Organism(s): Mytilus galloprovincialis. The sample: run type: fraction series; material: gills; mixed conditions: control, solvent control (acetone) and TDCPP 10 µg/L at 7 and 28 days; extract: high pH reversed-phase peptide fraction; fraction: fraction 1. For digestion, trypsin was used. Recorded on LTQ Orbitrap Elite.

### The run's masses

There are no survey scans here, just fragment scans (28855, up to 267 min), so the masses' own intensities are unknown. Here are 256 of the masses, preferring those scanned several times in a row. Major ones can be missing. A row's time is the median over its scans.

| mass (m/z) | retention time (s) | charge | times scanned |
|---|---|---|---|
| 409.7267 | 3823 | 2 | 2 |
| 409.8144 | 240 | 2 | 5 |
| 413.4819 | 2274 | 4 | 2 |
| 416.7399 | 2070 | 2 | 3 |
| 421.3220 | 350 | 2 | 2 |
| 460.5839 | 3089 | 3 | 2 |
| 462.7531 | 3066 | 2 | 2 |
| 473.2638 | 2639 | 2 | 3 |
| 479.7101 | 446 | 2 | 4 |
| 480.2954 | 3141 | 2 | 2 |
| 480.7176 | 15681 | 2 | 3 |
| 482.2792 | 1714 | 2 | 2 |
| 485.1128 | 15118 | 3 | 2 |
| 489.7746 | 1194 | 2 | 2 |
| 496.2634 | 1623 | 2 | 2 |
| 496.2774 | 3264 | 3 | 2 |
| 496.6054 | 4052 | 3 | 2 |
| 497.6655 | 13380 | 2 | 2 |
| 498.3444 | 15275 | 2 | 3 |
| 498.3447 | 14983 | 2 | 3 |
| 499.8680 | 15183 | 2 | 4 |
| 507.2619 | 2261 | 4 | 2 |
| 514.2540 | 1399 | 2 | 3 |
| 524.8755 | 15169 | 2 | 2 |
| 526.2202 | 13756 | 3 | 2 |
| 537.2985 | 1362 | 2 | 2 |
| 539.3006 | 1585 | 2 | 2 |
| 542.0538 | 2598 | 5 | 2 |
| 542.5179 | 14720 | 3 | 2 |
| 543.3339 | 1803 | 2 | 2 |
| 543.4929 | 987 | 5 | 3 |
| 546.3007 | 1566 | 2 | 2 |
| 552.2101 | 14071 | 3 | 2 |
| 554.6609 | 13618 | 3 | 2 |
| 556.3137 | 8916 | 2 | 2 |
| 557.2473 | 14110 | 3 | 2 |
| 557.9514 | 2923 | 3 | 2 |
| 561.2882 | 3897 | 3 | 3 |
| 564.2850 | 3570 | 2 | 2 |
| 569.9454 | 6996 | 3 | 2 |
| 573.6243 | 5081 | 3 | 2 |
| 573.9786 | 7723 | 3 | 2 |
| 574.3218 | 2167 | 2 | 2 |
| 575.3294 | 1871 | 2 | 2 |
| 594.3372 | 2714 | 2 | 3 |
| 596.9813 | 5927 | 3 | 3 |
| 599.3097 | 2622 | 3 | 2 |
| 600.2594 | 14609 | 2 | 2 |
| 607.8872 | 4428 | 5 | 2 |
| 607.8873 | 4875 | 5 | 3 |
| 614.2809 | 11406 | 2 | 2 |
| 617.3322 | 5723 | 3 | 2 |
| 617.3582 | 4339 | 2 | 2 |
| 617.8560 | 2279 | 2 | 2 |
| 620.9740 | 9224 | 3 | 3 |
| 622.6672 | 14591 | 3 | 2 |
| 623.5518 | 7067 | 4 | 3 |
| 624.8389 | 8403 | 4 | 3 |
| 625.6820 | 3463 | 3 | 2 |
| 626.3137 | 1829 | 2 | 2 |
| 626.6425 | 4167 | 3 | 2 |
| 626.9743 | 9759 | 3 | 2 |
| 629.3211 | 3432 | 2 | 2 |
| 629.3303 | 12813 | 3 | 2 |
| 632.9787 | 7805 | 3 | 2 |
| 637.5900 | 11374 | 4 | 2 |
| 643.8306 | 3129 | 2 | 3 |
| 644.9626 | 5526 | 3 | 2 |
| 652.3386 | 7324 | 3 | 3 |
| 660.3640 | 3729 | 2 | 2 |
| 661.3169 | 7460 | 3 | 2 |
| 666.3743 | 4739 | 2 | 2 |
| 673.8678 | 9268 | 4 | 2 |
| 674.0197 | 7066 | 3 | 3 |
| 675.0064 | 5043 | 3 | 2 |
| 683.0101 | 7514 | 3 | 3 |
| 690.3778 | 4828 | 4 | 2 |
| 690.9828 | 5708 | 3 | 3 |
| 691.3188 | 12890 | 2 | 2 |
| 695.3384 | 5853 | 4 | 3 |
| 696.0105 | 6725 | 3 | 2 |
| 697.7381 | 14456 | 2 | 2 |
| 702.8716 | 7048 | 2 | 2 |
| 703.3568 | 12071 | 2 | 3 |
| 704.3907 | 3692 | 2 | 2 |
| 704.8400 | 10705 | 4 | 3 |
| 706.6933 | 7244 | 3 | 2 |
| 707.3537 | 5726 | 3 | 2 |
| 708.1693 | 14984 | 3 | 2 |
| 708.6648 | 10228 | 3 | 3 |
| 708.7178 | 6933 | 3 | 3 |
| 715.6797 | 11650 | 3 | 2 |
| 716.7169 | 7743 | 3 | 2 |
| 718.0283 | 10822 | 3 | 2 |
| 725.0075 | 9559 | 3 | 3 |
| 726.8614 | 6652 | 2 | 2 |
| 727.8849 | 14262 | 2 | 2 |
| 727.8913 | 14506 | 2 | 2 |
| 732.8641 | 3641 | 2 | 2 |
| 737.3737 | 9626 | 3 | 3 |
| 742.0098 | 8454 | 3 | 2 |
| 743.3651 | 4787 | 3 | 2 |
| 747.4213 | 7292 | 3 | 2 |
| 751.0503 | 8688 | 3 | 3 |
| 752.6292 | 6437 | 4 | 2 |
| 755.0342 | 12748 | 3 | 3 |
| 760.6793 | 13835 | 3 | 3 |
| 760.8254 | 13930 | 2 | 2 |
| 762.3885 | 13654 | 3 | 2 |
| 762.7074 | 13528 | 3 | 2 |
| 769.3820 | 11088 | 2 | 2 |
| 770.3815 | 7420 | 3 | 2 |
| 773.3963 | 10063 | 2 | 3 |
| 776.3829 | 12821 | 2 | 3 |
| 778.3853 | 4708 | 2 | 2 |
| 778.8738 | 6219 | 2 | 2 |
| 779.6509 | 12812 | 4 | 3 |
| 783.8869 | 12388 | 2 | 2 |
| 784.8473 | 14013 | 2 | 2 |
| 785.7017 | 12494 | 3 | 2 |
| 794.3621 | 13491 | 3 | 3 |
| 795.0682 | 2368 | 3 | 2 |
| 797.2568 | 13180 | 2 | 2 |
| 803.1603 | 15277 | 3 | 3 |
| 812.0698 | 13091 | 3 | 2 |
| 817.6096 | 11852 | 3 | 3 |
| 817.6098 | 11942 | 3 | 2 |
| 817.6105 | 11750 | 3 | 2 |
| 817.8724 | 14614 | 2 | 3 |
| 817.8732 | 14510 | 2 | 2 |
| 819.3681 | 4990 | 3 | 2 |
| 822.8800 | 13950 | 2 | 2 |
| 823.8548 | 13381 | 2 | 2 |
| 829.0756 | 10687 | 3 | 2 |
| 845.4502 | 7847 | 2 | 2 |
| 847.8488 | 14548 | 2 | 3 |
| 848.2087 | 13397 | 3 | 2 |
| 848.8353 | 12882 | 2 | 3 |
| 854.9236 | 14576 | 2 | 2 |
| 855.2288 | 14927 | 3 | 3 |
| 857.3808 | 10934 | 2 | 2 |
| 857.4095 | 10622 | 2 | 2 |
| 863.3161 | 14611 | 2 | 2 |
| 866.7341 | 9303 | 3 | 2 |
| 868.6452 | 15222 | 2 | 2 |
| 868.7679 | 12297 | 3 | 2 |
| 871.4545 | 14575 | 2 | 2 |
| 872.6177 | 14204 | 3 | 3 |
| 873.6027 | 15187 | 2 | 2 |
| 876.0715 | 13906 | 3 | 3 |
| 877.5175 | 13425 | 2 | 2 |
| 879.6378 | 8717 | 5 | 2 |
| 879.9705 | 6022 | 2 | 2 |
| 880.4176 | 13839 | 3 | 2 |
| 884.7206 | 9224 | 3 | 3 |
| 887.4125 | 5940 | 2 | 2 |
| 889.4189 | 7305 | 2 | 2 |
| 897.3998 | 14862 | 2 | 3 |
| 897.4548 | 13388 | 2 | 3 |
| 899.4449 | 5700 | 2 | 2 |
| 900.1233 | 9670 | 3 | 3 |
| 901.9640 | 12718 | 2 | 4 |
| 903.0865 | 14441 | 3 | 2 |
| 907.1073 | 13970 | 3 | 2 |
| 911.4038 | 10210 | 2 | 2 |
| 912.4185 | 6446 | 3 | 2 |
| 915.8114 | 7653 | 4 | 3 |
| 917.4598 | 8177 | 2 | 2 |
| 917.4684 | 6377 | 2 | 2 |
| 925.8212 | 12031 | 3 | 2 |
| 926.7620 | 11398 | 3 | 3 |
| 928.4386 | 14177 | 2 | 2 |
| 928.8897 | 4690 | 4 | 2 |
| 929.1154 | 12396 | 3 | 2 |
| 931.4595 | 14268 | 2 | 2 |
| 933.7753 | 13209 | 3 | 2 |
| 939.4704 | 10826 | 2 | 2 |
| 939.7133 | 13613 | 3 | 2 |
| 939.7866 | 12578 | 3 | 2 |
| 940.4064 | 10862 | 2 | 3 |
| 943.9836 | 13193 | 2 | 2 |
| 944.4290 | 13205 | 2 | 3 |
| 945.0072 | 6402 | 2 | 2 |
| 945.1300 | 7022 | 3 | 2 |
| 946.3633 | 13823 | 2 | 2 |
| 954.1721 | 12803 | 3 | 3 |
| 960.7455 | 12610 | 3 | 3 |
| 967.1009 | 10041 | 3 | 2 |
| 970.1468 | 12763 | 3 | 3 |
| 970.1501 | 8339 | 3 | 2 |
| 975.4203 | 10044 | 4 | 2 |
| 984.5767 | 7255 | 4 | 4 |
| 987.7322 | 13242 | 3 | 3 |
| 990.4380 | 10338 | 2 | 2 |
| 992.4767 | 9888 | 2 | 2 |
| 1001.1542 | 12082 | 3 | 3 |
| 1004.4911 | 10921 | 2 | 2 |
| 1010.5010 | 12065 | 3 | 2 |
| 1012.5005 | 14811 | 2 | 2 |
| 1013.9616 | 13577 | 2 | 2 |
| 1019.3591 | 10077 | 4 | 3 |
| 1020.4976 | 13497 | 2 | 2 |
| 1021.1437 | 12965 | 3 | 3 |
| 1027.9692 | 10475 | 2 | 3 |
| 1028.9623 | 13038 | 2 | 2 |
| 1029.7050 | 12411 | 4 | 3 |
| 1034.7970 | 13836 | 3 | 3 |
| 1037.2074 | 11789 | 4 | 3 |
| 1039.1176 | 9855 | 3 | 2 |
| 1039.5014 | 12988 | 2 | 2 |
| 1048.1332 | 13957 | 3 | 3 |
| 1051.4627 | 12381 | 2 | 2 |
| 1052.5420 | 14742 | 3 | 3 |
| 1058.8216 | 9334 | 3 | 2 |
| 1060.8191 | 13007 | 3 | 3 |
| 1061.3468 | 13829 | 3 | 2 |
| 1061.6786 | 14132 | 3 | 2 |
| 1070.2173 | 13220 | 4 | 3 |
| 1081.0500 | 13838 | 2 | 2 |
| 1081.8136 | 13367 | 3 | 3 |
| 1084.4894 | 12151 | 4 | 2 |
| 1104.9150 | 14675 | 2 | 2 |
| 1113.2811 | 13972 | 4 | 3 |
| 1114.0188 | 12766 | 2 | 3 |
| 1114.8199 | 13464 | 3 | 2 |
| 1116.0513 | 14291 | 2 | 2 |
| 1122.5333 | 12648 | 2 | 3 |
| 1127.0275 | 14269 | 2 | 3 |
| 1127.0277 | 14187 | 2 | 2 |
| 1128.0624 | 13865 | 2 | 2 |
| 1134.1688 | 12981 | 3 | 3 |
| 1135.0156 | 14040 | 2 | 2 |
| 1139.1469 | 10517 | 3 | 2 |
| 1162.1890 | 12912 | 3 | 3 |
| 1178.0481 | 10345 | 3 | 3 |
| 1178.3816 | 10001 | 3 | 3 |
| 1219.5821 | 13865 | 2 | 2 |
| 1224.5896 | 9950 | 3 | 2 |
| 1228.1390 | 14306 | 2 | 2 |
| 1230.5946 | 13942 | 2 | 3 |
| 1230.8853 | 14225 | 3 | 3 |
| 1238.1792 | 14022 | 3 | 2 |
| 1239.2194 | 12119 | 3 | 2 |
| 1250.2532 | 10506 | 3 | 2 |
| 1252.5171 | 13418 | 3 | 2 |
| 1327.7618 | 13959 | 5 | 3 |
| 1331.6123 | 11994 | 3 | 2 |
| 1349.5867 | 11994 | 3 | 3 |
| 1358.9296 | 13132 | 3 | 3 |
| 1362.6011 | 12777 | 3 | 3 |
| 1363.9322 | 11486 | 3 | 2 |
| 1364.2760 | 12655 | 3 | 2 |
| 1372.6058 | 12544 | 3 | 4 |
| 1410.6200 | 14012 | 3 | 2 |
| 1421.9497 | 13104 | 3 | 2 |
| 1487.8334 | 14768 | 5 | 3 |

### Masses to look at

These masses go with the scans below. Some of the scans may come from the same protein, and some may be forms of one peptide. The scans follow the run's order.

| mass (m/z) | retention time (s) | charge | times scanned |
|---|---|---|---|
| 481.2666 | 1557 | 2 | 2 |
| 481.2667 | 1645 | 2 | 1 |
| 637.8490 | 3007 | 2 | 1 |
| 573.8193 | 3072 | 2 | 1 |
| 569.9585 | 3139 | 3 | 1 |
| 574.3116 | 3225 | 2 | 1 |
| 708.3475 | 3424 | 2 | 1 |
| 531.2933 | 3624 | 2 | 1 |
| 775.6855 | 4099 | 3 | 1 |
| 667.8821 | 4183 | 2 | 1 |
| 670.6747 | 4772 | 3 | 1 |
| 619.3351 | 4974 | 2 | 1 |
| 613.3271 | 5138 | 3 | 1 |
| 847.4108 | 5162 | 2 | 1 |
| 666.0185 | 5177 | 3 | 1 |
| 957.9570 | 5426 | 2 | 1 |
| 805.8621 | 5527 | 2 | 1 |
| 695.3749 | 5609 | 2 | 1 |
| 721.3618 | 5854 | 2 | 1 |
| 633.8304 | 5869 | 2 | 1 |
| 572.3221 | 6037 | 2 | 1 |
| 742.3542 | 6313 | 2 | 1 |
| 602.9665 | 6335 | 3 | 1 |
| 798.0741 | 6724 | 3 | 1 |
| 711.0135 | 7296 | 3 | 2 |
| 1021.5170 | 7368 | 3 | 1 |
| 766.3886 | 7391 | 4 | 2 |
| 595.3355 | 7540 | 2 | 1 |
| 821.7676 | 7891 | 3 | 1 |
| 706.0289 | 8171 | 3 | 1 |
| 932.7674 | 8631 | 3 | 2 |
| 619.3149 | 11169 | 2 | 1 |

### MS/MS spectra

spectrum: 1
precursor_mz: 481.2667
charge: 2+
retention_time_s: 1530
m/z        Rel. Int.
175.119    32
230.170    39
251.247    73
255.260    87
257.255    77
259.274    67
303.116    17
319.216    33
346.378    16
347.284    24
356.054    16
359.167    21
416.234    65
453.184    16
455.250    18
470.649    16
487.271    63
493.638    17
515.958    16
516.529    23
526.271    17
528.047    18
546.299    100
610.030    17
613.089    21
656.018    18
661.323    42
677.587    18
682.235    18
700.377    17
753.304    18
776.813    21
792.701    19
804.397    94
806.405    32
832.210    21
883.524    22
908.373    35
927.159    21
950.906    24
Putative peptide: (+229.16)-AN(+0.98)AVNSR (secure)
Identified fragments: 175.119 -> y1, 230.170 -> whole tag, 359.167 -> y3-17, 416.234 -> b2, 487.271 -> b3, 546.299 -> y5, 661.323 -> y6, 700.377 -> b5

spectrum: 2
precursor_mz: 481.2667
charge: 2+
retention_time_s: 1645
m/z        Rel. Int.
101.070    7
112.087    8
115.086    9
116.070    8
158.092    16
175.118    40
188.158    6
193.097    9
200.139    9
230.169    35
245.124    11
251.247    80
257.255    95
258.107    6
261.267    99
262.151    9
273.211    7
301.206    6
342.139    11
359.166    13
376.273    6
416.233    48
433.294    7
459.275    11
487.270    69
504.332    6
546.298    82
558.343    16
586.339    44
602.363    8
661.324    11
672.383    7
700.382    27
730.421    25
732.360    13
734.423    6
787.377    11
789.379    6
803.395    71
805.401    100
The same precursor as scan 1, but 2 min later. The peaks in common include scan 1's b2, b3, b5, y1, y5 and y6.
Putative peptide: (+229.16)-AN(+0.98)AVNSR (secure)
Identified fragments: 112.087 -> imm(R-17), 158.092 -> y1-17, 175.118 -> y1, 230.169 -> whole tag, 245.124 -> y2-17, 262.151 -> y2, 273.211 -> a1, 301.206 -> b1, 359.166 -> y3-17, 416.233 -> b2, 459.275 -> a3, 487.270 -> b3, 546.298 -> y5, 558.343 -> a4, 586.339 -> b4, 661.324 -> y6, 672.383 -> a5, 700.382 -> b5

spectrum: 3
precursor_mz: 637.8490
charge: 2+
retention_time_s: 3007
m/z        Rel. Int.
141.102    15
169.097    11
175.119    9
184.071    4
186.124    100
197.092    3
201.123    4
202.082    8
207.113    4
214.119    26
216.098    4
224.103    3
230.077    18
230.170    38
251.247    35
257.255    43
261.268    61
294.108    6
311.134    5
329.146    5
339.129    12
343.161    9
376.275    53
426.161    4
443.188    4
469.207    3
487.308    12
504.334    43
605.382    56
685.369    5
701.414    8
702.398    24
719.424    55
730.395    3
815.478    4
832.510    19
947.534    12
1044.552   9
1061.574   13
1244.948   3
Putative peptide: NVNDLNTQK(+229.16) (secure)
Identified fragments: 186.124 -> a2, 197.092 -> b2-17, 202.082 -> int ND-28, 214.119 -> b2, 216.098 -> int NT, 230.077 -> int ND, 230.170 -> whole tag, 311.134 -> b3-17, 329.146 -> int VND, 343.161 -> int NDL, 376.275 -> y1, 426.161 -> b4-17, 443.188 -> b4, 487.308 -> y2-17, 504.334 -> y2, 605.382 -> y3, 701.414 -> y4-18, 702.398 -> y4-17, 719.424 -> y4, 815.478 -> y5-17, 832.510 -> y5, 947.534 -> y6, 1044.552 -> y7-17, 1061.574 -> y7

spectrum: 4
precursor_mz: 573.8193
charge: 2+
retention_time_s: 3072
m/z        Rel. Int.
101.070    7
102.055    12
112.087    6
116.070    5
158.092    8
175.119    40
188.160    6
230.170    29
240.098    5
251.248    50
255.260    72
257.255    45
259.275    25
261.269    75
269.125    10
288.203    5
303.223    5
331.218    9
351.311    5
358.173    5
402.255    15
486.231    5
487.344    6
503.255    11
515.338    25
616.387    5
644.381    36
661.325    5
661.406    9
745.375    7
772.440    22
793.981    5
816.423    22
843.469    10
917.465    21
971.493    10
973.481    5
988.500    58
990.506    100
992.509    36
Putative peptide: (+229.16)-TALEQAER (secure)
Identified fragments: 101.070 -> imm(Q), 102.055 -> imm(E), 112.087 -> imm(R-17), 158.092 -> y1-17, 175.119 -> y1, 230.170 -> whole tag, 303.223 -> a1, 331.218 -> b1, 358.173 -> y3-17, 402.255 -> b2, 486.231 -> y4-17, 487.344 -> a3, 503.255 -> y4, 515.338 -> b3, 616.387 -> a4, 644.381 -> b4, 745.375 -> y6, 772.440 -> b5, 816.423 -> y7, 843.469 -> b6

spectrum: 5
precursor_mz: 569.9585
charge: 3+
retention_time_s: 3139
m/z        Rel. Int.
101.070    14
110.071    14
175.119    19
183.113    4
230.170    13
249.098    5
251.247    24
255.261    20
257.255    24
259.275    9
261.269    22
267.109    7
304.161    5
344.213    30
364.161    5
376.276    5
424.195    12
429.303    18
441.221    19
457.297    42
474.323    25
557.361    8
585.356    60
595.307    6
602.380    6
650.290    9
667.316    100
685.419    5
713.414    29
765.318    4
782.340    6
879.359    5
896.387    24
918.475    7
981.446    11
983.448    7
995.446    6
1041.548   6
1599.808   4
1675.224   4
Putative peptide: (+229.16)-NLQQVNDPEHER (secure)
Identified fragments: 101.070 -> imm(Q), 110.071 -> imm(H), 175.119 -> y1, 230.170 -> whole tag, 249.098 -> int EH-18, 267.109 -> int EH, 304.161 -> y2, 344.213 -> b1, 364.161 -> int PEH, 424.195 -> y3-17, 429.303 -> a2, 441.221 -> y3, 457.297 -> b2, 557.361 -> a3, 585.356 -> b3, 650.290 -> y5-17, 667.316 -> y5, 685.419 -> a4, 713.414 -> b4, 765.318 -> y6-17, 782.340 -> y6, 879.359 -> y7-17, 896.387 -> y7, 995.446 -> y8, 1041.548 -> b7

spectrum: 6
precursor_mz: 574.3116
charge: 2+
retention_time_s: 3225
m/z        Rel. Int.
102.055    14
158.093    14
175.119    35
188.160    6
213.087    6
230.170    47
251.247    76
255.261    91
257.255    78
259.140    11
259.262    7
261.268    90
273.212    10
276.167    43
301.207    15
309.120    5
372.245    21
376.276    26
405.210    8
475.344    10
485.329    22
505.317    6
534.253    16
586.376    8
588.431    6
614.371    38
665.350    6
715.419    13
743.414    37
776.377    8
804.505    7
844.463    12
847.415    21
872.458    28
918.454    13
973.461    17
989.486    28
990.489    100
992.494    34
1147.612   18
Putative peptide: (+229.16)-AALEEETR (secure)
Identified fragments: 102.055 -> imm(E), 158.093 -> y1-17, 175.119 -> y1, 230.170 -> whole tag, 259.140 -> y2-17, 273.212 -> a1, 276.167 -> y2, 301.207 -> b1, 372.245 -> b2, 405.210 -> y3, 485.329 -> b3, 534.253 -> y4, 586.376 -> a4, 614.371 -> b4, 715.419 -> a5, 743.414 -> b5, 776.377 -> y6, 844.463 -> a6, 847.415 -> y7, 872.458 -> b6, 1147.612 -> precursor

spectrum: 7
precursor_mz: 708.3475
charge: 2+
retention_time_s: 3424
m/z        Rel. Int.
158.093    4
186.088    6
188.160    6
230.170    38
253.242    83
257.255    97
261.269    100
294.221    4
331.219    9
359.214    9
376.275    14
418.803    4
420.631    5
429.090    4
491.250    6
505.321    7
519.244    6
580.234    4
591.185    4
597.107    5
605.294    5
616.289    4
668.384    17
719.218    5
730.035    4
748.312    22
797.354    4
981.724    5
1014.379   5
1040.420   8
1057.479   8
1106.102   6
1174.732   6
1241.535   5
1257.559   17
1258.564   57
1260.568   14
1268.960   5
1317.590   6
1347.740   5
Putative peptide: (+229.16)-EC(+57.02)NDYEK(+229.16) (favoured)
Identified fragments: 230.170 -> whole tag, 331.219 -> a1, 359.214 -> b1, 376.275 -> y1, 491.250 -> a2, 505.321 -> y2, 519.244 -> b2, 605.294 -> a3, 668.384 -> y3, 748.312 -> b4, 1040.420 -> b6, 1057.479 -> y6

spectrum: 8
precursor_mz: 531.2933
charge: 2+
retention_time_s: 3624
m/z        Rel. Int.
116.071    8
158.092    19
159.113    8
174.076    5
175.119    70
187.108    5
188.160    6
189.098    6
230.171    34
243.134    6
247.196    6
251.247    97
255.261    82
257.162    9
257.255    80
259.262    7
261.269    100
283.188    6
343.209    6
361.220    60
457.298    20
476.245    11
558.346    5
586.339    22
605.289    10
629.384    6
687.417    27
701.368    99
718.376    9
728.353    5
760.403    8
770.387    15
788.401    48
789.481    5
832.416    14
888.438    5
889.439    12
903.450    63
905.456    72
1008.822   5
Putative peptide: (+229.16)-NLEDSVR (secure)
Identified fragments: 158.092 -> y1-17, 175.119 -> y1, 230.171 -> whole tag, 257.162 -> y2-17, 343.209 -> y3-18, 361.220 -> y3, 457.298 -> b2, 476.245 -> y4, 558.346 -> a3, 586.339 -> b3, 605.289 -> y5, 701.368 -> b4, 718.376 -> y6, 760.403 -> a5, 770.387 -> b5-18, 788.401 -> b5

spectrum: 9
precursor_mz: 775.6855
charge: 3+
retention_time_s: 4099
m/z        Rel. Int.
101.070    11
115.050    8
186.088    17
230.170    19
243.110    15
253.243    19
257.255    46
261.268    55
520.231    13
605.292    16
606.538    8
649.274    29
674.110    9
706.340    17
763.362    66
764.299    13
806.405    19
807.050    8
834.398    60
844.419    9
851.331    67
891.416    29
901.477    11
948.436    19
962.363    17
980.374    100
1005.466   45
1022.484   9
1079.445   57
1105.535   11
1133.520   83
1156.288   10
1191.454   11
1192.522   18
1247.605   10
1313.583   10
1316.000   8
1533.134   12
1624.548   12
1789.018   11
Putative peptide: (+229.16)-NTC(+57.02)TGAGGGQLVESDEQGC(+57.02)R (secure)
Identified fragments: 101.070 -> imm(Q), 115.050 -> int GG, 186.088 -> int GQ, 230.170 -> whole tag, 243.110 -> int GGQ, 520.231 -> y4, 605.292 -> b3, 649.274 -> y5, 706.340 -> b4, 763.362 -> b5, 764.299 -> y6, 806.405 -> a6, 834.398 -> b6, 851.331 -> y7, 891.416 -> b7, 948.436 -> b8, 962.363 -> y8-18, 980.374 -> y8, 1005.466 -> b9, 1079.445 -> y9, 1133.520 -> b10, 1192.522 -> y10

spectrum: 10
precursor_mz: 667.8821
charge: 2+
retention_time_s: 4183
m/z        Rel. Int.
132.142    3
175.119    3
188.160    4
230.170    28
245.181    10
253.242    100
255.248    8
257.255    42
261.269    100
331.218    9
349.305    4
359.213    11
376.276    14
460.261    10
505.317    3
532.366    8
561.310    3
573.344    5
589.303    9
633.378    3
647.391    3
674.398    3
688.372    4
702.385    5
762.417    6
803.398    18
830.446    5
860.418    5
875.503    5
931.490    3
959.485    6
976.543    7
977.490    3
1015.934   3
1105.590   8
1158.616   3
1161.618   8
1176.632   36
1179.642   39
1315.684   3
Putative peptide: (+229.16)-ETEVN(+0.98)GVK(+229.16) (secure)
Identified fragments: 230.170 -> whole tag, 331.218 -> a1, 359.213 -> b1, 376.276 -> y1, 460.261 -> b2, 532.366 -> y3, 561.310 -> a3, 589.303 -> b3, 647.391 -> y4, 688.372 -> b4, 803.398 -> b5, 860.418 -> b6, 875.503 -> y6, 931.490 -> a7, 959.485 -> b7, 976.543 -> y7

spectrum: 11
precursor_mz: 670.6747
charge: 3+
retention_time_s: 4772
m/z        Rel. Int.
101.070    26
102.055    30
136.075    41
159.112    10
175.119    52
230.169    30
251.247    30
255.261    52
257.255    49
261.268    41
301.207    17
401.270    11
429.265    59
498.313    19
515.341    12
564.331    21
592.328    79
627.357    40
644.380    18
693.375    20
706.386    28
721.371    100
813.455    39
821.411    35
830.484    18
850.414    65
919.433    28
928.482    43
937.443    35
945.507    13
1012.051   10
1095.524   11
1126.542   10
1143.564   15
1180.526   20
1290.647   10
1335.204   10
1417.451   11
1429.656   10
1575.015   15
Putative peptide: (+229.16)-AQYEESQDSVEALRR (secure)
Identified fragments: 101.070 -> imm(Q), 102.055 -> imm(E), 136.075 -> imm(Y), 175.119 -> y1, 230.169 -> whole tag, 301.207 -> b1, 401.270 -> a2, 429.265 -> b2, 498.313 -> y4-17, 515.341 -> y4, 564.331 -> a3, 592.328 -> b3, 627.357 -> y5-17, 644.380 -> y5, 693.375 -> a4, 721.371 -> b4, 813.455 -> y7-17, 830.484 -> y7, 850.414 -> b5, 919.433 -> b6-18, 928.482 -> y8-17, 937.443 -> b6, 945.507 -> y8, 1143.564 -> y10-17, 1180.526 -> b8

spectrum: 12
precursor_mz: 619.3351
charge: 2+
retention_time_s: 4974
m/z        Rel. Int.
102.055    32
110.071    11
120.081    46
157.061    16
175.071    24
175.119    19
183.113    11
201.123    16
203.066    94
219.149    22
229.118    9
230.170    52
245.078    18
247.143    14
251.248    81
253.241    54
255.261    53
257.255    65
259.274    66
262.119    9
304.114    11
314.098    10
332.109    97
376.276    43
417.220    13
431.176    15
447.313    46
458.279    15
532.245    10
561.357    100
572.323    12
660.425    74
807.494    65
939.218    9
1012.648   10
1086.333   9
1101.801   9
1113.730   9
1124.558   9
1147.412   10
Putative peptide: SDEVFVNAK(+229.16) (secure)
Identified fragments: 102.055 -> imm(E), 120.081 -> imm(F), 175.071 -> a2, 201.123 -> int EV-28, 203.066 -> b2, 219.149 -> int VF-28, 229.118 -> int EV, 230.170 -> whole tag, 245.078 -> int DE, 247.143 -> int VF, 304.114 -> a3, 314.098 -> b3-18, 332.109 -> b3, 376.276 -> y1, 431.176 -> b4, 447.313 -> y2, 561.357 -> y3, 660.425 -> y4, 807.494 -> y5

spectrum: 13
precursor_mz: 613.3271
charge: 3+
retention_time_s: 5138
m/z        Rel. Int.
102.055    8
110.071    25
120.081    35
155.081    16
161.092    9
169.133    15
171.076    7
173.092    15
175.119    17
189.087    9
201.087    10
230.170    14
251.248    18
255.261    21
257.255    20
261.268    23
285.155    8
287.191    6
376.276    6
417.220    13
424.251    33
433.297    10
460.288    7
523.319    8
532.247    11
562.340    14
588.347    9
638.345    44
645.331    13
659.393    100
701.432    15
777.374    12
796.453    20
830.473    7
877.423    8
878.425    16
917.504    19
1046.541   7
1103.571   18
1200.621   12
Putative peptide: (+229.16)-GHVDPGESELQTAIR (secure)
Identified fragments: 102.055 -> imm(E), 110.071 -> imm(H), 175.119 -> y1, 230.170 -> whole tag, 287.191 -> b1, 424.251 -> b2, 460.288 -> y4, 523.319 -> b3, 588.347 -> y5, 638.345 -> b4, 701.432 -> y6, 830.473 -> y7, 917.504 -> y8, 1046.541 -> y9, 1103.571 -> y10, 1200.621 -> y11

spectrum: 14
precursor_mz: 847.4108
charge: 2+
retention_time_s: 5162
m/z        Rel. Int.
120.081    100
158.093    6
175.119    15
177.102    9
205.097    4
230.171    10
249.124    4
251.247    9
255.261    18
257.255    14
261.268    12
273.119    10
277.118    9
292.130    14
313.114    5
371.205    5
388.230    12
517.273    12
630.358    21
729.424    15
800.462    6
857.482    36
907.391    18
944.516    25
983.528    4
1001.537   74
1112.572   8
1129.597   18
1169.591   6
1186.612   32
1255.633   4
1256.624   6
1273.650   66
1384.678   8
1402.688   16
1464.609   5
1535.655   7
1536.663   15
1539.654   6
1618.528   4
Putative peptide: SGFESGQGSGAVIENVR (secure)
Identified fragments: 120.081 -> imm(F), 158.093 -> y1-17, 175.119 -> y1, 177.102 -> int GF-28, 205.097 -> int GF, 249.124 -> int FE-28, 273.119 -> int SGQ, 277.118 -> int FE, 292.130 -> b3, 371.205 -> y3-17, 388.230 -> y3, 517.273 -> y4, 630.358 -> y5, 729.424 -> y6, 800.462 -> y7, 857.482 -> y8, 944.516 -> y9, 983.528 -> y10-18, 1001.537 -> y10, 1112.572 -> y11-17, 1129.597 -> y11, 1169.591 -> y12-17, 1186.612 -> y12, 1255.633 -> y13-18, 1256.624 -> y13-17, 1273.650 -> y13, 1384.678 -> y14-18, 1402.688 -> y14

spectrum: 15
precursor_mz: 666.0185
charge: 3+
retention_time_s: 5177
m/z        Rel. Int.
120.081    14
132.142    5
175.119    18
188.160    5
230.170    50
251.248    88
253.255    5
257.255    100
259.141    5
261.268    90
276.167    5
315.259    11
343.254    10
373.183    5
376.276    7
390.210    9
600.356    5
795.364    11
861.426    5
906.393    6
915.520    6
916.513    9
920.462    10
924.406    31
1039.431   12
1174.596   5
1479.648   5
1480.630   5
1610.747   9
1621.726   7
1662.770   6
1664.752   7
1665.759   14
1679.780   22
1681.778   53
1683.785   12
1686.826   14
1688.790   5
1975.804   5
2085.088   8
Putative peptide: (+229.16)-LQEK(+229.16)DEEFENTR (secure)
Identified fragments: 120.081 -> imm(F), 175.119 -> y1, 230.170 -> whole tag, 259.141 -> y2-17, 276.167 -> y2, 315.259 -> a1, 343.254 -> b1, 373.183 -> y3-17, 390.210 -> y3, 600.356 -> b3, 795.364 -> y6, 906.393 -> y7-18, 924.406 -> y7, 1039.431 -> y8

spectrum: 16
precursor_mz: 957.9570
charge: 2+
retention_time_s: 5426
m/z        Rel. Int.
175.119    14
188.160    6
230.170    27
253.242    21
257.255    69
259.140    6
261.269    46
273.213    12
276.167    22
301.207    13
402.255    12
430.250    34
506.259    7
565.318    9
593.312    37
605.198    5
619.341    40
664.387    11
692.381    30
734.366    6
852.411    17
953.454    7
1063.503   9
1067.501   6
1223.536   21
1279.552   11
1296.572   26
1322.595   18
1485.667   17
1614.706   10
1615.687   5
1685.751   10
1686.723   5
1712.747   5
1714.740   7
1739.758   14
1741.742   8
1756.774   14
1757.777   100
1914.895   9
Putative peptide: (+229.16)-AEYVC(+57.02)TNNDITETR (secure)
Identified fragments: 175.119 -> y1, 230.170 -> whole tag, 259.140 -> y2-17, 273.213 -> a1, 276.167 -> y2, 301.207 -> b1, 402.255 -> a2, 430.250 -> b2, 506.259 -> y4, 565.318 -> a3, 593.312 -> b3, 619.341 -> y5, 664.387 -> a4, 692.381 -> b4, 734.366 -> y6, 852.411 -> b5, 953.454 -> b6, 1063.503 -> y9, 1067.501 -> b7, 1223.536 -> y10, 1279.552 -> b9-17, 1296.572 -> b9, 1322.595 -> y11, 1485.667 -> y12, 1614.706 -> y13, 1914.895 -> precursor

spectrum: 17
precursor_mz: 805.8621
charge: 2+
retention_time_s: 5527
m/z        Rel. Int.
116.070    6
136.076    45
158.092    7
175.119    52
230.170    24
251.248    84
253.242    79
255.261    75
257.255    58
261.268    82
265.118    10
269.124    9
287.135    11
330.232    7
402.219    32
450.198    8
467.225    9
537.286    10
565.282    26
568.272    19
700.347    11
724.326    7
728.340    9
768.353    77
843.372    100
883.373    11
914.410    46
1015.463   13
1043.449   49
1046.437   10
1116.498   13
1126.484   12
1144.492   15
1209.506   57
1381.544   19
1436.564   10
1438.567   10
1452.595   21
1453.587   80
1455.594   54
Putative peptide: (+229.16)-GDYYDAETYER (secure)
Identified fragments: 136.076 -> imm(Y), 158.092 -> y1-17, 175.119 -> y1, 230.170 -> whole tag, 265.118 -> int TY, 287.135 -> y2-17, 402.219 -> b2, 450.198 -> y3-17, 467.225 -> y3, 537.286 -> a3, 565.282 -> b3, 568.272 -> y4, 700.347 -> a4, 728.340 -> b4, 768.353 -> y6, 843.372 -> b5, 883.373 -> y7, 914.410 -> b6, 1015.463 -> a7, 1043.449 -> b7, 1046.437 -> y8, 1116.498 -> a8, 1126.484 -> b8-18, 1144.492 -> b8, 1209.506 -> y9

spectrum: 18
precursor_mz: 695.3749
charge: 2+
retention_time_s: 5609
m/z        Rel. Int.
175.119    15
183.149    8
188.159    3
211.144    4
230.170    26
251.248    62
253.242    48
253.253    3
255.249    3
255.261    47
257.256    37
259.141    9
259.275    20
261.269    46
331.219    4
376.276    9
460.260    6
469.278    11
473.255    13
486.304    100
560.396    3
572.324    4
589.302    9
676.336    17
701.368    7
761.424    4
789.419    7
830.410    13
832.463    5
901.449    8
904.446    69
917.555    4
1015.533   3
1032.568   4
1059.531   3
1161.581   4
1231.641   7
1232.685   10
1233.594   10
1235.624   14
Putative peptide: (+229.16)-TEESLDPITR (secure)
Identified fragments: 175.119 -> y1, 230.170 -> whole tag, 259.141 -> y2-17, 331.219 -> b1, 460.260 -> b2, 469.278 -> y4-17, 486.304 -> y4, 589.302 -> b3, 676.336 -> b4, 761.424 -> a5, 789.419 -> b5, 904.446 -> b6, 1059.531 -> y9
Probable co-eluting peptide: (+229.16)-QDVEEAIK(+229.16) [z=2] - 376.276 -> y1, 473.255 -> b2, 560.396 -> y3, 572.324 -> b3, 701.368 -> b4, 830.410 -> b5, 901.449 -> b6, 917.555 -> y6

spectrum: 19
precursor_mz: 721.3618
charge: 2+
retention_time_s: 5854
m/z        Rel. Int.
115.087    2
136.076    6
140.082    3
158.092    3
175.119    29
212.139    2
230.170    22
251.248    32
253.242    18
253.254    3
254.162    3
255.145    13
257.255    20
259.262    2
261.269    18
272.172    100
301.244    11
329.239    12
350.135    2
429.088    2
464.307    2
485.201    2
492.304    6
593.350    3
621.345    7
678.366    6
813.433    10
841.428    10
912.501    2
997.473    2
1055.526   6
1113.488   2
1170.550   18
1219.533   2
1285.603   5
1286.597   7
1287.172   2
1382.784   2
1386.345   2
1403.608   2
Putative peptide: (+229.16)-VYEGYVDDPR (secure)
Identified fragments: 136.076 -> imm(Y), 158.092 -> y1-17, 175.119 -> y1, 230.170 -> whole tag, 254.162 -> y2-18, 255.145 -> y2-17, 272.172 -> y2, 301.244 -> a1, 329.239 -> b1, 350.135 -> int YEG, 464.307 -> a2, 485.201 -> y4-17, 492.304 -> b2, 593.350 -> a3, 621.345 -> b3, 678.366 -> b4, 813.433 -> a5, 841.428 -> b5, 1055.526 -> b7, 1113.488 -> y9, 1170.550 -> b8

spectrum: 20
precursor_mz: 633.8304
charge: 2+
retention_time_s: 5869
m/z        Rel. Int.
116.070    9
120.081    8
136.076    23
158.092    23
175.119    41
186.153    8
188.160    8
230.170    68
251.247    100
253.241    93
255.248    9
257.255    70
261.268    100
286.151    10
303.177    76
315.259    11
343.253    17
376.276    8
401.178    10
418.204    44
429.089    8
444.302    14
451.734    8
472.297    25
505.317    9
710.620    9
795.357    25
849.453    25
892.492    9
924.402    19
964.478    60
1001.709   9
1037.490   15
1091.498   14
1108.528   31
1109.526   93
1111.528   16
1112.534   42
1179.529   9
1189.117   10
Putative peptide: (+229.16)-LEYVDDAGR (secure)
Identified fragments: 136.076 -> imm(Y), 158.092 -> y1-17, 175.119 -> y1, 230.170 -> whole tag, 286.151 -> y3-17, 303.177 -> y3, 315.259 -> a1, 343.253 -> b1, 401.178 -> y4-17, 418.204 -> y4, 444.302 -> a2, 472.297 -> b2, 795.357 -> y7, 849.453 -> b5, 924.402 -> y8, 964.478 -> b6

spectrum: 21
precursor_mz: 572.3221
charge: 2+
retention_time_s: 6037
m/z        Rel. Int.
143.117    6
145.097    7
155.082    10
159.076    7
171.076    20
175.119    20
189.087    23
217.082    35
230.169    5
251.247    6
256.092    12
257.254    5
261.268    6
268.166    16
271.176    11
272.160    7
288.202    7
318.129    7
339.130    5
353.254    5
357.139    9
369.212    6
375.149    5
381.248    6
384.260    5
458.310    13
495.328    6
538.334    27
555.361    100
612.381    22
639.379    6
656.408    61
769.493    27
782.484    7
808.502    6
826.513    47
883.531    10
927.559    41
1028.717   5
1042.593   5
Putative peptide: TDTGLTPGLLR (secure)
Identified fragments: 155.082 -> int PG, 159.076 -> int TG, 175.119 -> y1, 189.087 -> a2, 217.082 -> b2, 268.166 -> int PGL, 271.176 -> y2-17, 272.160 -> int TGL, 288.202 -> y2, 318.129 -> b3, 357.139 -> b4-18, 369.212 -> int GLTP, 375.149 -> b4, 381.248 -> int PGLL, 384.260 -> y3-17, 458.310 -> y4, 538.334 -> y5-17, 555.361 -> y5, 639.379 -> y6-17, 656.408 -> y6, 769.493 -> y7, 808.502 -> y8-18, 826.513 -> y8, 927.559 -> y9, 1042.593 -> y10

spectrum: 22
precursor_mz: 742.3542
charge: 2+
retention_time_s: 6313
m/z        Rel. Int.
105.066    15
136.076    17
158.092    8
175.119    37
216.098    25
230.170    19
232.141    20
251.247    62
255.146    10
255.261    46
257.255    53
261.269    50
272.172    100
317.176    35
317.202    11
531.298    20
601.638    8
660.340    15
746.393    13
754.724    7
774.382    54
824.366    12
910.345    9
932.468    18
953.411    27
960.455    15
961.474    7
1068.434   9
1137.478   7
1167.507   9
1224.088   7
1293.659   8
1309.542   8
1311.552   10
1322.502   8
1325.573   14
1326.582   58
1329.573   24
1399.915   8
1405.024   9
Putative peptide: (+229.16)-SVDENWYEGR (secure)
Identified fragments: 136.076 -> imm(Y), 158.092 -> y1-17, 175.119 -> y1, 230.170 -> whole tag, 232.141 -> y2, 317.202 -> b1, 531.298 -> b3, 660.340 -> b4, 746.393 -> a5, 774.382 -> b5, 824.366 -> y6, 932.468 -> a6, 953.411 -> y7, 960.455 -> b6, 1068.434 -> y8, 1167.507 -> y9

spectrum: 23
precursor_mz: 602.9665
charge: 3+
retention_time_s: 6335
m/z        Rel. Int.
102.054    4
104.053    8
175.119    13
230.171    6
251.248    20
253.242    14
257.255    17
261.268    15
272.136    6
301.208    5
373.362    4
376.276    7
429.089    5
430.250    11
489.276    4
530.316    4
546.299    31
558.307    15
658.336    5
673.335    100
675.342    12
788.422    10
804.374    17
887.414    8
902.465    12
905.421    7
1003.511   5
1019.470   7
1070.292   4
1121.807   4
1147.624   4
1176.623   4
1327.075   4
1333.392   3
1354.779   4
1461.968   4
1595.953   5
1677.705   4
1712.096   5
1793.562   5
Putative peptide: (+229.16)-AEQDMTNLEGTVNR (secure)
Identified fragments: 102.054 -> imm(E), 104.053 -> imm(M), 175.119 -> y1, 230.171 -> whole tag, 272.136 -> y2-17, 301.208 -> b1, 430.250 -> b2, 489.276 -> y4, 530.316 -> a3, 546.299 -> y5, 558.307 -> b3, 673.335 -> b4, 675.342 -> y6, 788.422 -> y7, 804.374 -> b5, 887.414 -> b6-18, 902.465 -> y8, 905.421 -> b6, 1003.511 -> y9, 1019.470 -> b7

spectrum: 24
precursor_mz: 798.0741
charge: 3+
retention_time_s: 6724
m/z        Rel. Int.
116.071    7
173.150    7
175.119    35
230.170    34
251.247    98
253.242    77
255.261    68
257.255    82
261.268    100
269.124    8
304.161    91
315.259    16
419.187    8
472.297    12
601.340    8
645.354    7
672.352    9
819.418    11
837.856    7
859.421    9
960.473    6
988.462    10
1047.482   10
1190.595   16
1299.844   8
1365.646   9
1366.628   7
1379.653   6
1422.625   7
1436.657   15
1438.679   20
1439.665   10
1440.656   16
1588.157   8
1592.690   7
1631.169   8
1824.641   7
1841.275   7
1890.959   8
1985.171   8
Putative peptide: (+229.16)-IEEEEEK(+229.16)C(+57.02)NQLIDER (secure)
Identified fragments: 175.119 -> y1, 230.170 -> whole tag, 304.161 -> y2, 315.259 -> a1, 419.187 -> y3, 472.297 -> b2, 601.340 -> b3, 645.354 -> y5, 859.421 -> b5, 960.473 -> a6, 988.462 -> b6, 1047.482 -> y8

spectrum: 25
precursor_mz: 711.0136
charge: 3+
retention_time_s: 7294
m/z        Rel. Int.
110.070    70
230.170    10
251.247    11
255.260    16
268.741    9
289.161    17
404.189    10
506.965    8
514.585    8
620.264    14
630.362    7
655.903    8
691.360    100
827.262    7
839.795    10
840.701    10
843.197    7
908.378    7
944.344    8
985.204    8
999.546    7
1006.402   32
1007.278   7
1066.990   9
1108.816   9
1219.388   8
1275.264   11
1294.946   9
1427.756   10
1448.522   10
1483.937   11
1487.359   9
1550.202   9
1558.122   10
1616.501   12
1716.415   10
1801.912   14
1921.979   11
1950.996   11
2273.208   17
Putative peptide: (+229.16)-QAFDHALLAAEDTDDNR (probable)
Identified fragments: 110.070 -> imm(H), 230.170 -> whole tag, 289.161 -> y2, 404.189 -> y3, 620.264 -> y5, 691.360 -> b4, 1006.402 -> y9

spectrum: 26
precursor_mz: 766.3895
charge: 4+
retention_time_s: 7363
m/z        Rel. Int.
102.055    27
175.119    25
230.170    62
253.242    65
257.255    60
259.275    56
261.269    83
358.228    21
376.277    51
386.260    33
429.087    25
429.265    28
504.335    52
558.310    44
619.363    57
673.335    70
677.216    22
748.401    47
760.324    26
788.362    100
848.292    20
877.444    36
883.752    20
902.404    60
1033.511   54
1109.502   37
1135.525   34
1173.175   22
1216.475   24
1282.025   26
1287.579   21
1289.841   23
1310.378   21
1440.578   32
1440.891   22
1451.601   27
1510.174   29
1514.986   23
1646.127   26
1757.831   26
Putative peptide: (+229.16)-QAEDDNQALK(+229.16)DQLEEEEDQK(+229.16) (secure)
Identified fragments: 102.055 -> imm(E), 230.170 -> whole tag, 358.228 -> b1, 376.277 -> y1, 429.265 -> b2, 504.335 -> y2, 558.310 -> b3, 619.363 -> y3, 673.335 -> b4, 748.401 -> y4, 788.362 -> b5, 877.444 -> y5, 902.404 -> b6, 1135.525 -> y7

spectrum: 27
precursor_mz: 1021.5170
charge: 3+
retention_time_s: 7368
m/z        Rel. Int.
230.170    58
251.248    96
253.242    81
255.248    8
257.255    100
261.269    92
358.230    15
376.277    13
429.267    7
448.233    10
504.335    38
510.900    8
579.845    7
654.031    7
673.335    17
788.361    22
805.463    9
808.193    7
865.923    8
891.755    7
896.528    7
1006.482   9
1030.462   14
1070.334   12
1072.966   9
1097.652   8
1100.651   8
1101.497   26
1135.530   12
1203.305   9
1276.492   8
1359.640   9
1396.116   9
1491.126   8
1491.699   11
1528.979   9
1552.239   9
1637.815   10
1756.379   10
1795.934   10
The same neutral mass as scan 26, at another charge and at about the same time. Recurring here: scan 26's b1, b2, b4, b5, y1, y2 and y7.
Putative peptide: (+229.16)-QAEDDNQALK(+229.16)DQLEEEEDQK(+229.16) (secure)
Identified fragments: 230.170 -> whole tag, 358.230 -> b1, 376.277 -> y1, 429.267 -> b2, 504.335 -> y2, 673.335 -> b4, 788.361 -> b5, 1006.482 -> y6, 1030.462 -> b7, 1101.497 -> b8, 1135.530 -> y7, 1359.640 -> y9-17, 1491.699 -> y10

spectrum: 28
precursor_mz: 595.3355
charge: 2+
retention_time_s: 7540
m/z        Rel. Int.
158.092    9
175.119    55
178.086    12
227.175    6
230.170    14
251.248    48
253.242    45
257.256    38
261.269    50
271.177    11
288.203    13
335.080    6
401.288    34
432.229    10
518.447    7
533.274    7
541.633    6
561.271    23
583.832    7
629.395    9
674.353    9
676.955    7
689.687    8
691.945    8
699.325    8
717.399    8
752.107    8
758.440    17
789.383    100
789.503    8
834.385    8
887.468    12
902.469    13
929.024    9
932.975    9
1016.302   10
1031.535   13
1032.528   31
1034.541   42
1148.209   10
Putative peptide: (+229.16)-SDELDLLR (secure)
Identified fragments: 158.092 -> y1-17, 175.119 -> y1, 227.175 -> int LL, 230.170 -> whole tag, 271.177 -> y2-17, 288.203 -> y2, 401.288 -> y3, 432.229 -> b2, 533.274 -> a3, 561.271 -> b3, 629.395 -> y5, 674.353 -> b4, 758.440 -> y6, 789.383 -> b5, 902.469 -> b6

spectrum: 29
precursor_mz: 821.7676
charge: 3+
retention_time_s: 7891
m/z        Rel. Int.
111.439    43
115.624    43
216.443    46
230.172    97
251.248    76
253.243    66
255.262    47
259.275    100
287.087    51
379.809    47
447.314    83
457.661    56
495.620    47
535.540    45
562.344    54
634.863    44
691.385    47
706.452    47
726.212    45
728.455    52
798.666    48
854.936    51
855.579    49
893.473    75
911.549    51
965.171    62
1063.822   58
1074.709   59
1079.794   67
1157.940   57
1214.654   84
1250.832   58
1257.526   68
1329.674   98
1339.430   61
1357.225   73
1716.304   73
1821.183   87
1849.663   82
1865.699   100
Putative peptide: QK(+229.16)IEELEDDLQTTEDAK(+229.16) (probable)
Identified fragments: 230.172 -> whole tag, 447.314 -> y2, 562.344 -> y3, 691.385 -> y4, 728.455 -> b4, 893.473 -> y6, 1214.654 -> b8, 1329.674 -> b9

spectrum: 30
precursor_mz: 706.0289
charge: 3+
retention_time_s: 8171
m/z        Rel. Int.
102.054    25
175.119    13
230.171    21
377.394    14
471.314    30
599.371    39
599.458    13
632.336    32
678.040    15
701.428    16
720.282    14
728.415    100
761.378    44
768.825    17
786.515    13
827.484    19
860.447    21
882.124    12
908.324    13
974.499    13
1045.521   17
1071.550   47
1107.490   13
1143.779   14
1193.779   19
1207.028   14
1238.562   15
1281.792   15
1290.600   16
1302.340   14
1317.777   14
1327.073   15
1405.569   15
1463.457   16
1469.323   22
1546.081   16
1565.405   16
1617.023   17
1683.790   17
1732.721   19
Putative peptide: (+229.16)-LQQEVEDANVELESQR (secure)
Identified fragments: 102.054 -> imm(E), 175.119 -> y1, 230.171 -> whole tag, 471.314 -> b2, 599.371 -> b3, 632.336 -> y5, 728.415 -> b4, 761.378 -> y6, 827.484 -> b5, 860.447 -> y7, 974.499 -> y8, 1045.521 -> y9, 1071.550 -> b7

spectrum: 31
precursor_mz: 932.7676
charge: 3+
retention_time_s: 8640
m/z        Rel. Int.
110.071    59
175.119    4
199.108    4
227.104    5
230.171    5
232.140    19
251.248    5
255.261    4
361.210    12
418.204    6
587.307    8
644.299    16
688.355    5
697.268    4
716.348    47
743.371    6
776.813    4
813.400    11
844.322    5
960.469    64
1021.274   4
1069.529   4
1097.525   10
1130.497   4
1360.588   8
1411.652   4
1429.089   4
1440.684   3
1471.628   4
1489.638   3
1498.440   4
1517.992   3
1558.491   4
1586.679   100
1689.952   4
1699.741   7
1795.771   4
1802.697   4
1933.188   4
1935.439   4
Putative peptide: (+229.16)-MPEEPFHIPETEEEEVPEADGR (secure)
Identified fragments: 110.071 -> imm(H), 175.119 -> y1, 199.108 -> int PE-28, 227.104 -> int PE, 230.171 -> whole tag, 232.140 -> y2, 361.210 -> b1, 418.204 -> y4, 587.307 -> b3, 644.299 -> y6, 688.355 -> a4, 716.348 -> b4, 743.371 -> y7, 813.400 -> b5, 960.469 -> b6, 1069.529 -> a7, 1097.525 -> b7, 1130.497 -> y10, 1360.588 -> y12, 1471.628 -> y13-18, 1489.638 -> y13, 1586.679 -> y14

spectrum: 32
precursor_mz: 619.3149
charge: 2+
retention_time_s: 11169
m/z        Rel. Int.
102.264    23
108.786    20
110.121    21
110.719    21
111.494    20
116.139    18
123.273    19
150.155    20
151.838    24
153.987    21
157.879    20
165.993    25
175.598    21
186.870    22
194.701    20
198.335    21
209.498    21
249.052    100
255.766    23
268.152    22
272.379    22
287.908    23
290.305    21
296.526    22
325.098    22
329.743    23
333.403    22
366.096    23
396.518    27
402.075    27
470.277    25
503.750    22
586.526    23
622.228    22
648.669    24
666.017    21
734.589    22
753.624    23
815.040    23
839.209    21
Putative peptide: no reliable match

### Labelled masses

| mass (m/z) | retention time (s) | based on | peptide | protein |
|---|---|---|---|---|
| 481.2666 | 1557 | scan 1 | (+229.16)-AN(+0.98)AVNSR | Myosin heavy chain (A0A8B6EPW8) |
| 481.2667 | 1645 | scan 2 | (+229.16)-AN(+0.98)AVNSR | Myosin heavy chain (A0A8B6EPW8) |
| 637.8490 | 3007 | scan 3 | NVNDLNTQK(+229.16) | MHC |
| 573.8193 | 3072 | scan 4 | (+229.16)-TALEQAER | MHC |
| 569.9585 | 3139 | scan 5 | (+229.16)-NLQQVNDPEHER | Ribosome-binding protein 1 (A0A8B6D5B5) |
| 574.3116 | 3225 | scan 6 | (+229.16)-AALEEETR | MHC |
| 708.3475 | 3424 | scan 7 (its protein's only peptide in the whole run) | (+229.16)-EC(+57.02)NDYEK(+229.16) (uncertain) | glucosamine-6-phosphate deaminase (A0A8B6EG21), if the peptide is right (rests on one peptide) |
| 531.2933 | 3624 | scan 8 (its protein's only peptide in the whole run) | (+229.16)-NLEDSVR | Arsenite methyltransferase (A0A8B6F131) (rests on one peptide) |
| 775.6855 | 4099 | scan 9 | (+229.16)-NTC(+57.02)TGAGGGQLVESDEQGC(+57.02)R | Uncharacterized protein (A0A8B6E647) |
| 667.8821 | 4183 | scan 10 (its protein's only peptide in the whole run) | (+229.16)-ETEVN(+0.98)GVK(+229.16) | Adenylyl cyclase-associated protein (A0A8B6HDD1) (rests on one peptide) |
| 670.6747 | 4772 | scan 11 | (+229.16)-AQYEESQDSVEALRR | MHC |
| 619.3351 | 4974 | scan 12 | SDEVFVNAK(+229.16) | non-specific serine/threonine protein kinase (A0A8B6HFZ0) |
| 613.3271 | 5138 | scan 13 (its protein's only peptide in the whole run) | (+229.16)-GHVDPGESELQTAIR | Bis(5'-nucleosyl)-tetraphosphatase [asymmetrical] (A0A8B6EEG0) (rests on one peptide) |
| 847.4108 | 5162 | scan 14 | SGFESGQGSGAVIENVR | Uncharacterized protein (A0A8B6E647) |
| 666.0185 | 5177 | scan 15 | (+229.16)-LQEK(+229.16)DEEFENTR | MHC |
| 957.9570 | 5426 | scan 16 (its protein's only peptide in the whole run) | (+229.16)-AEYVC(+57.02)TNNDITETR | Galectin (A0A8B6G7F6) (rests on one peptide) |
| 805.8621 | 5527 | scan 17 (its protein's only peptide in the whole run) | (+229.16)-GDYYDAETYER | Uncharacterized protein (A0A8B6DA98) (rests on one peptide) |
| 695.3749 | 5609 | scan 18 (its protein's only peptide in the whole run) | (+229.16)-TEESLDPITR | Uncharacterized protein (A0A8B6F7G1) (rests on one peptide) |
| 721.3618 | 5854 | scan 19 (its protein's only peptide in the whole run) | (+229.16)-VYEGYVDDPR | ADP-ribose pyrophosphatase (A0A8B6BNP6) (rests on one peptide) |
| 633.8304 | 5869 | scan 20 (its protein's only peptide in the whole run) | (+229.16)-LEYVDDAGR | U4/U6.U5 tri-snRNP-associated protein 1 (A0A8B6HLF4) (rests on one peptide) |
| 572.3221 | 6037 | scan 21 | TDTGLTPGLLR | Ropporin-1-like protein (A0A8B6FG53) |
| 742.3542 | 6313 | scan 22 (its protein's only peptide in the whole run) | (+229.16)-SVDENWYEGR | Sorbin and SH3 domain containing 1 (A0A8B6EZ96) (rests on one peptide) |
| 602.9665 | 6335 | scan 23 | (+229.16)-AEQDMTNLEGTVNR | Leucine-rich repeat flightless-interacting protein 2 (A0A8B6DWI0) |
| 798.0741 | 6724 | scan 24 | (+229.16)-IEEEEEK(+229.16)C(+57.02)NQLIDER | Myosin heavy chain (A0A8B6EPW8) |
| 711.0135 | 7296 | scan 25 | (+229.16)-QAFDHALLAAEDTDDNR | Uncharacterized protein (A0A8B6FKL3) |
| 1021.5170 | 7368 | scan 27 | (+229.16)-QAEDDNQALK(+229.16)DQLEEEEDQK(+229.16) | Myosin heavy chain (A0A8B6EPW8) |
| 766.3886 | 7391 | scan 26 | (+229.16)-QAEDDNQALK(+229.16)DQLEEEEDQK(+229.16) | Myosin heavy chain (A0A8B6EPW8) |
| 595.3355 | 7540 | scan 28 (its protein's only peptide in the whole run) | (+229.16)-SDELDLLR | Uncharacterized protein (A0A8B6CSW2) (rests on one peptide) |
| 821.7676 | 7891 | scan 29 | QK(+229.16)IEELEDDLQTTEDAK(+229.16) | Myosin heavy chain (A0A8B6EPW8) |
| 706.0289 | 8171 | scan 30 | (+229.16)-LQQEVEDANVELESQR | Myosin heavy chain (A0A8B6EPW8) |
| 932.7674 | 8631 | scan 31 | (+229.16)-MPEEPFHIPETEEEEVPEADGR | RING-type E3 ubiquitin transferase (A0A8B6CCB1) |
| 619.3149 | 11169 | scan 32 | no label | - |

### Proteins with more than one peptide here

- Scans 1, 2, 24, 26, 27, 29 and 30: 5 peptides of Myosin heavy chain (MGAL_10B062845, A0A8B6EPW8). These scans cover residues 456-470, 865-884, 950-965, 1071-1087 and 1138-1144 of its 1489 residues.
- Scans 3, 4, 6, 11 and 15: 5 peptides of Myosin heavy chain (MHC, Q9U0S7). These scans cover residues 1033-1041, 1081-1088, 1250-1264, 1340-1351 and 1454-1461 of its 1705 residues.
- Scans 9 and 14: 2 peptides of Uncharacterized protein (MGAL_10B054671, A0A8B6E647). These scans cover residues 101-117 and 167-186 of its 2322 residues.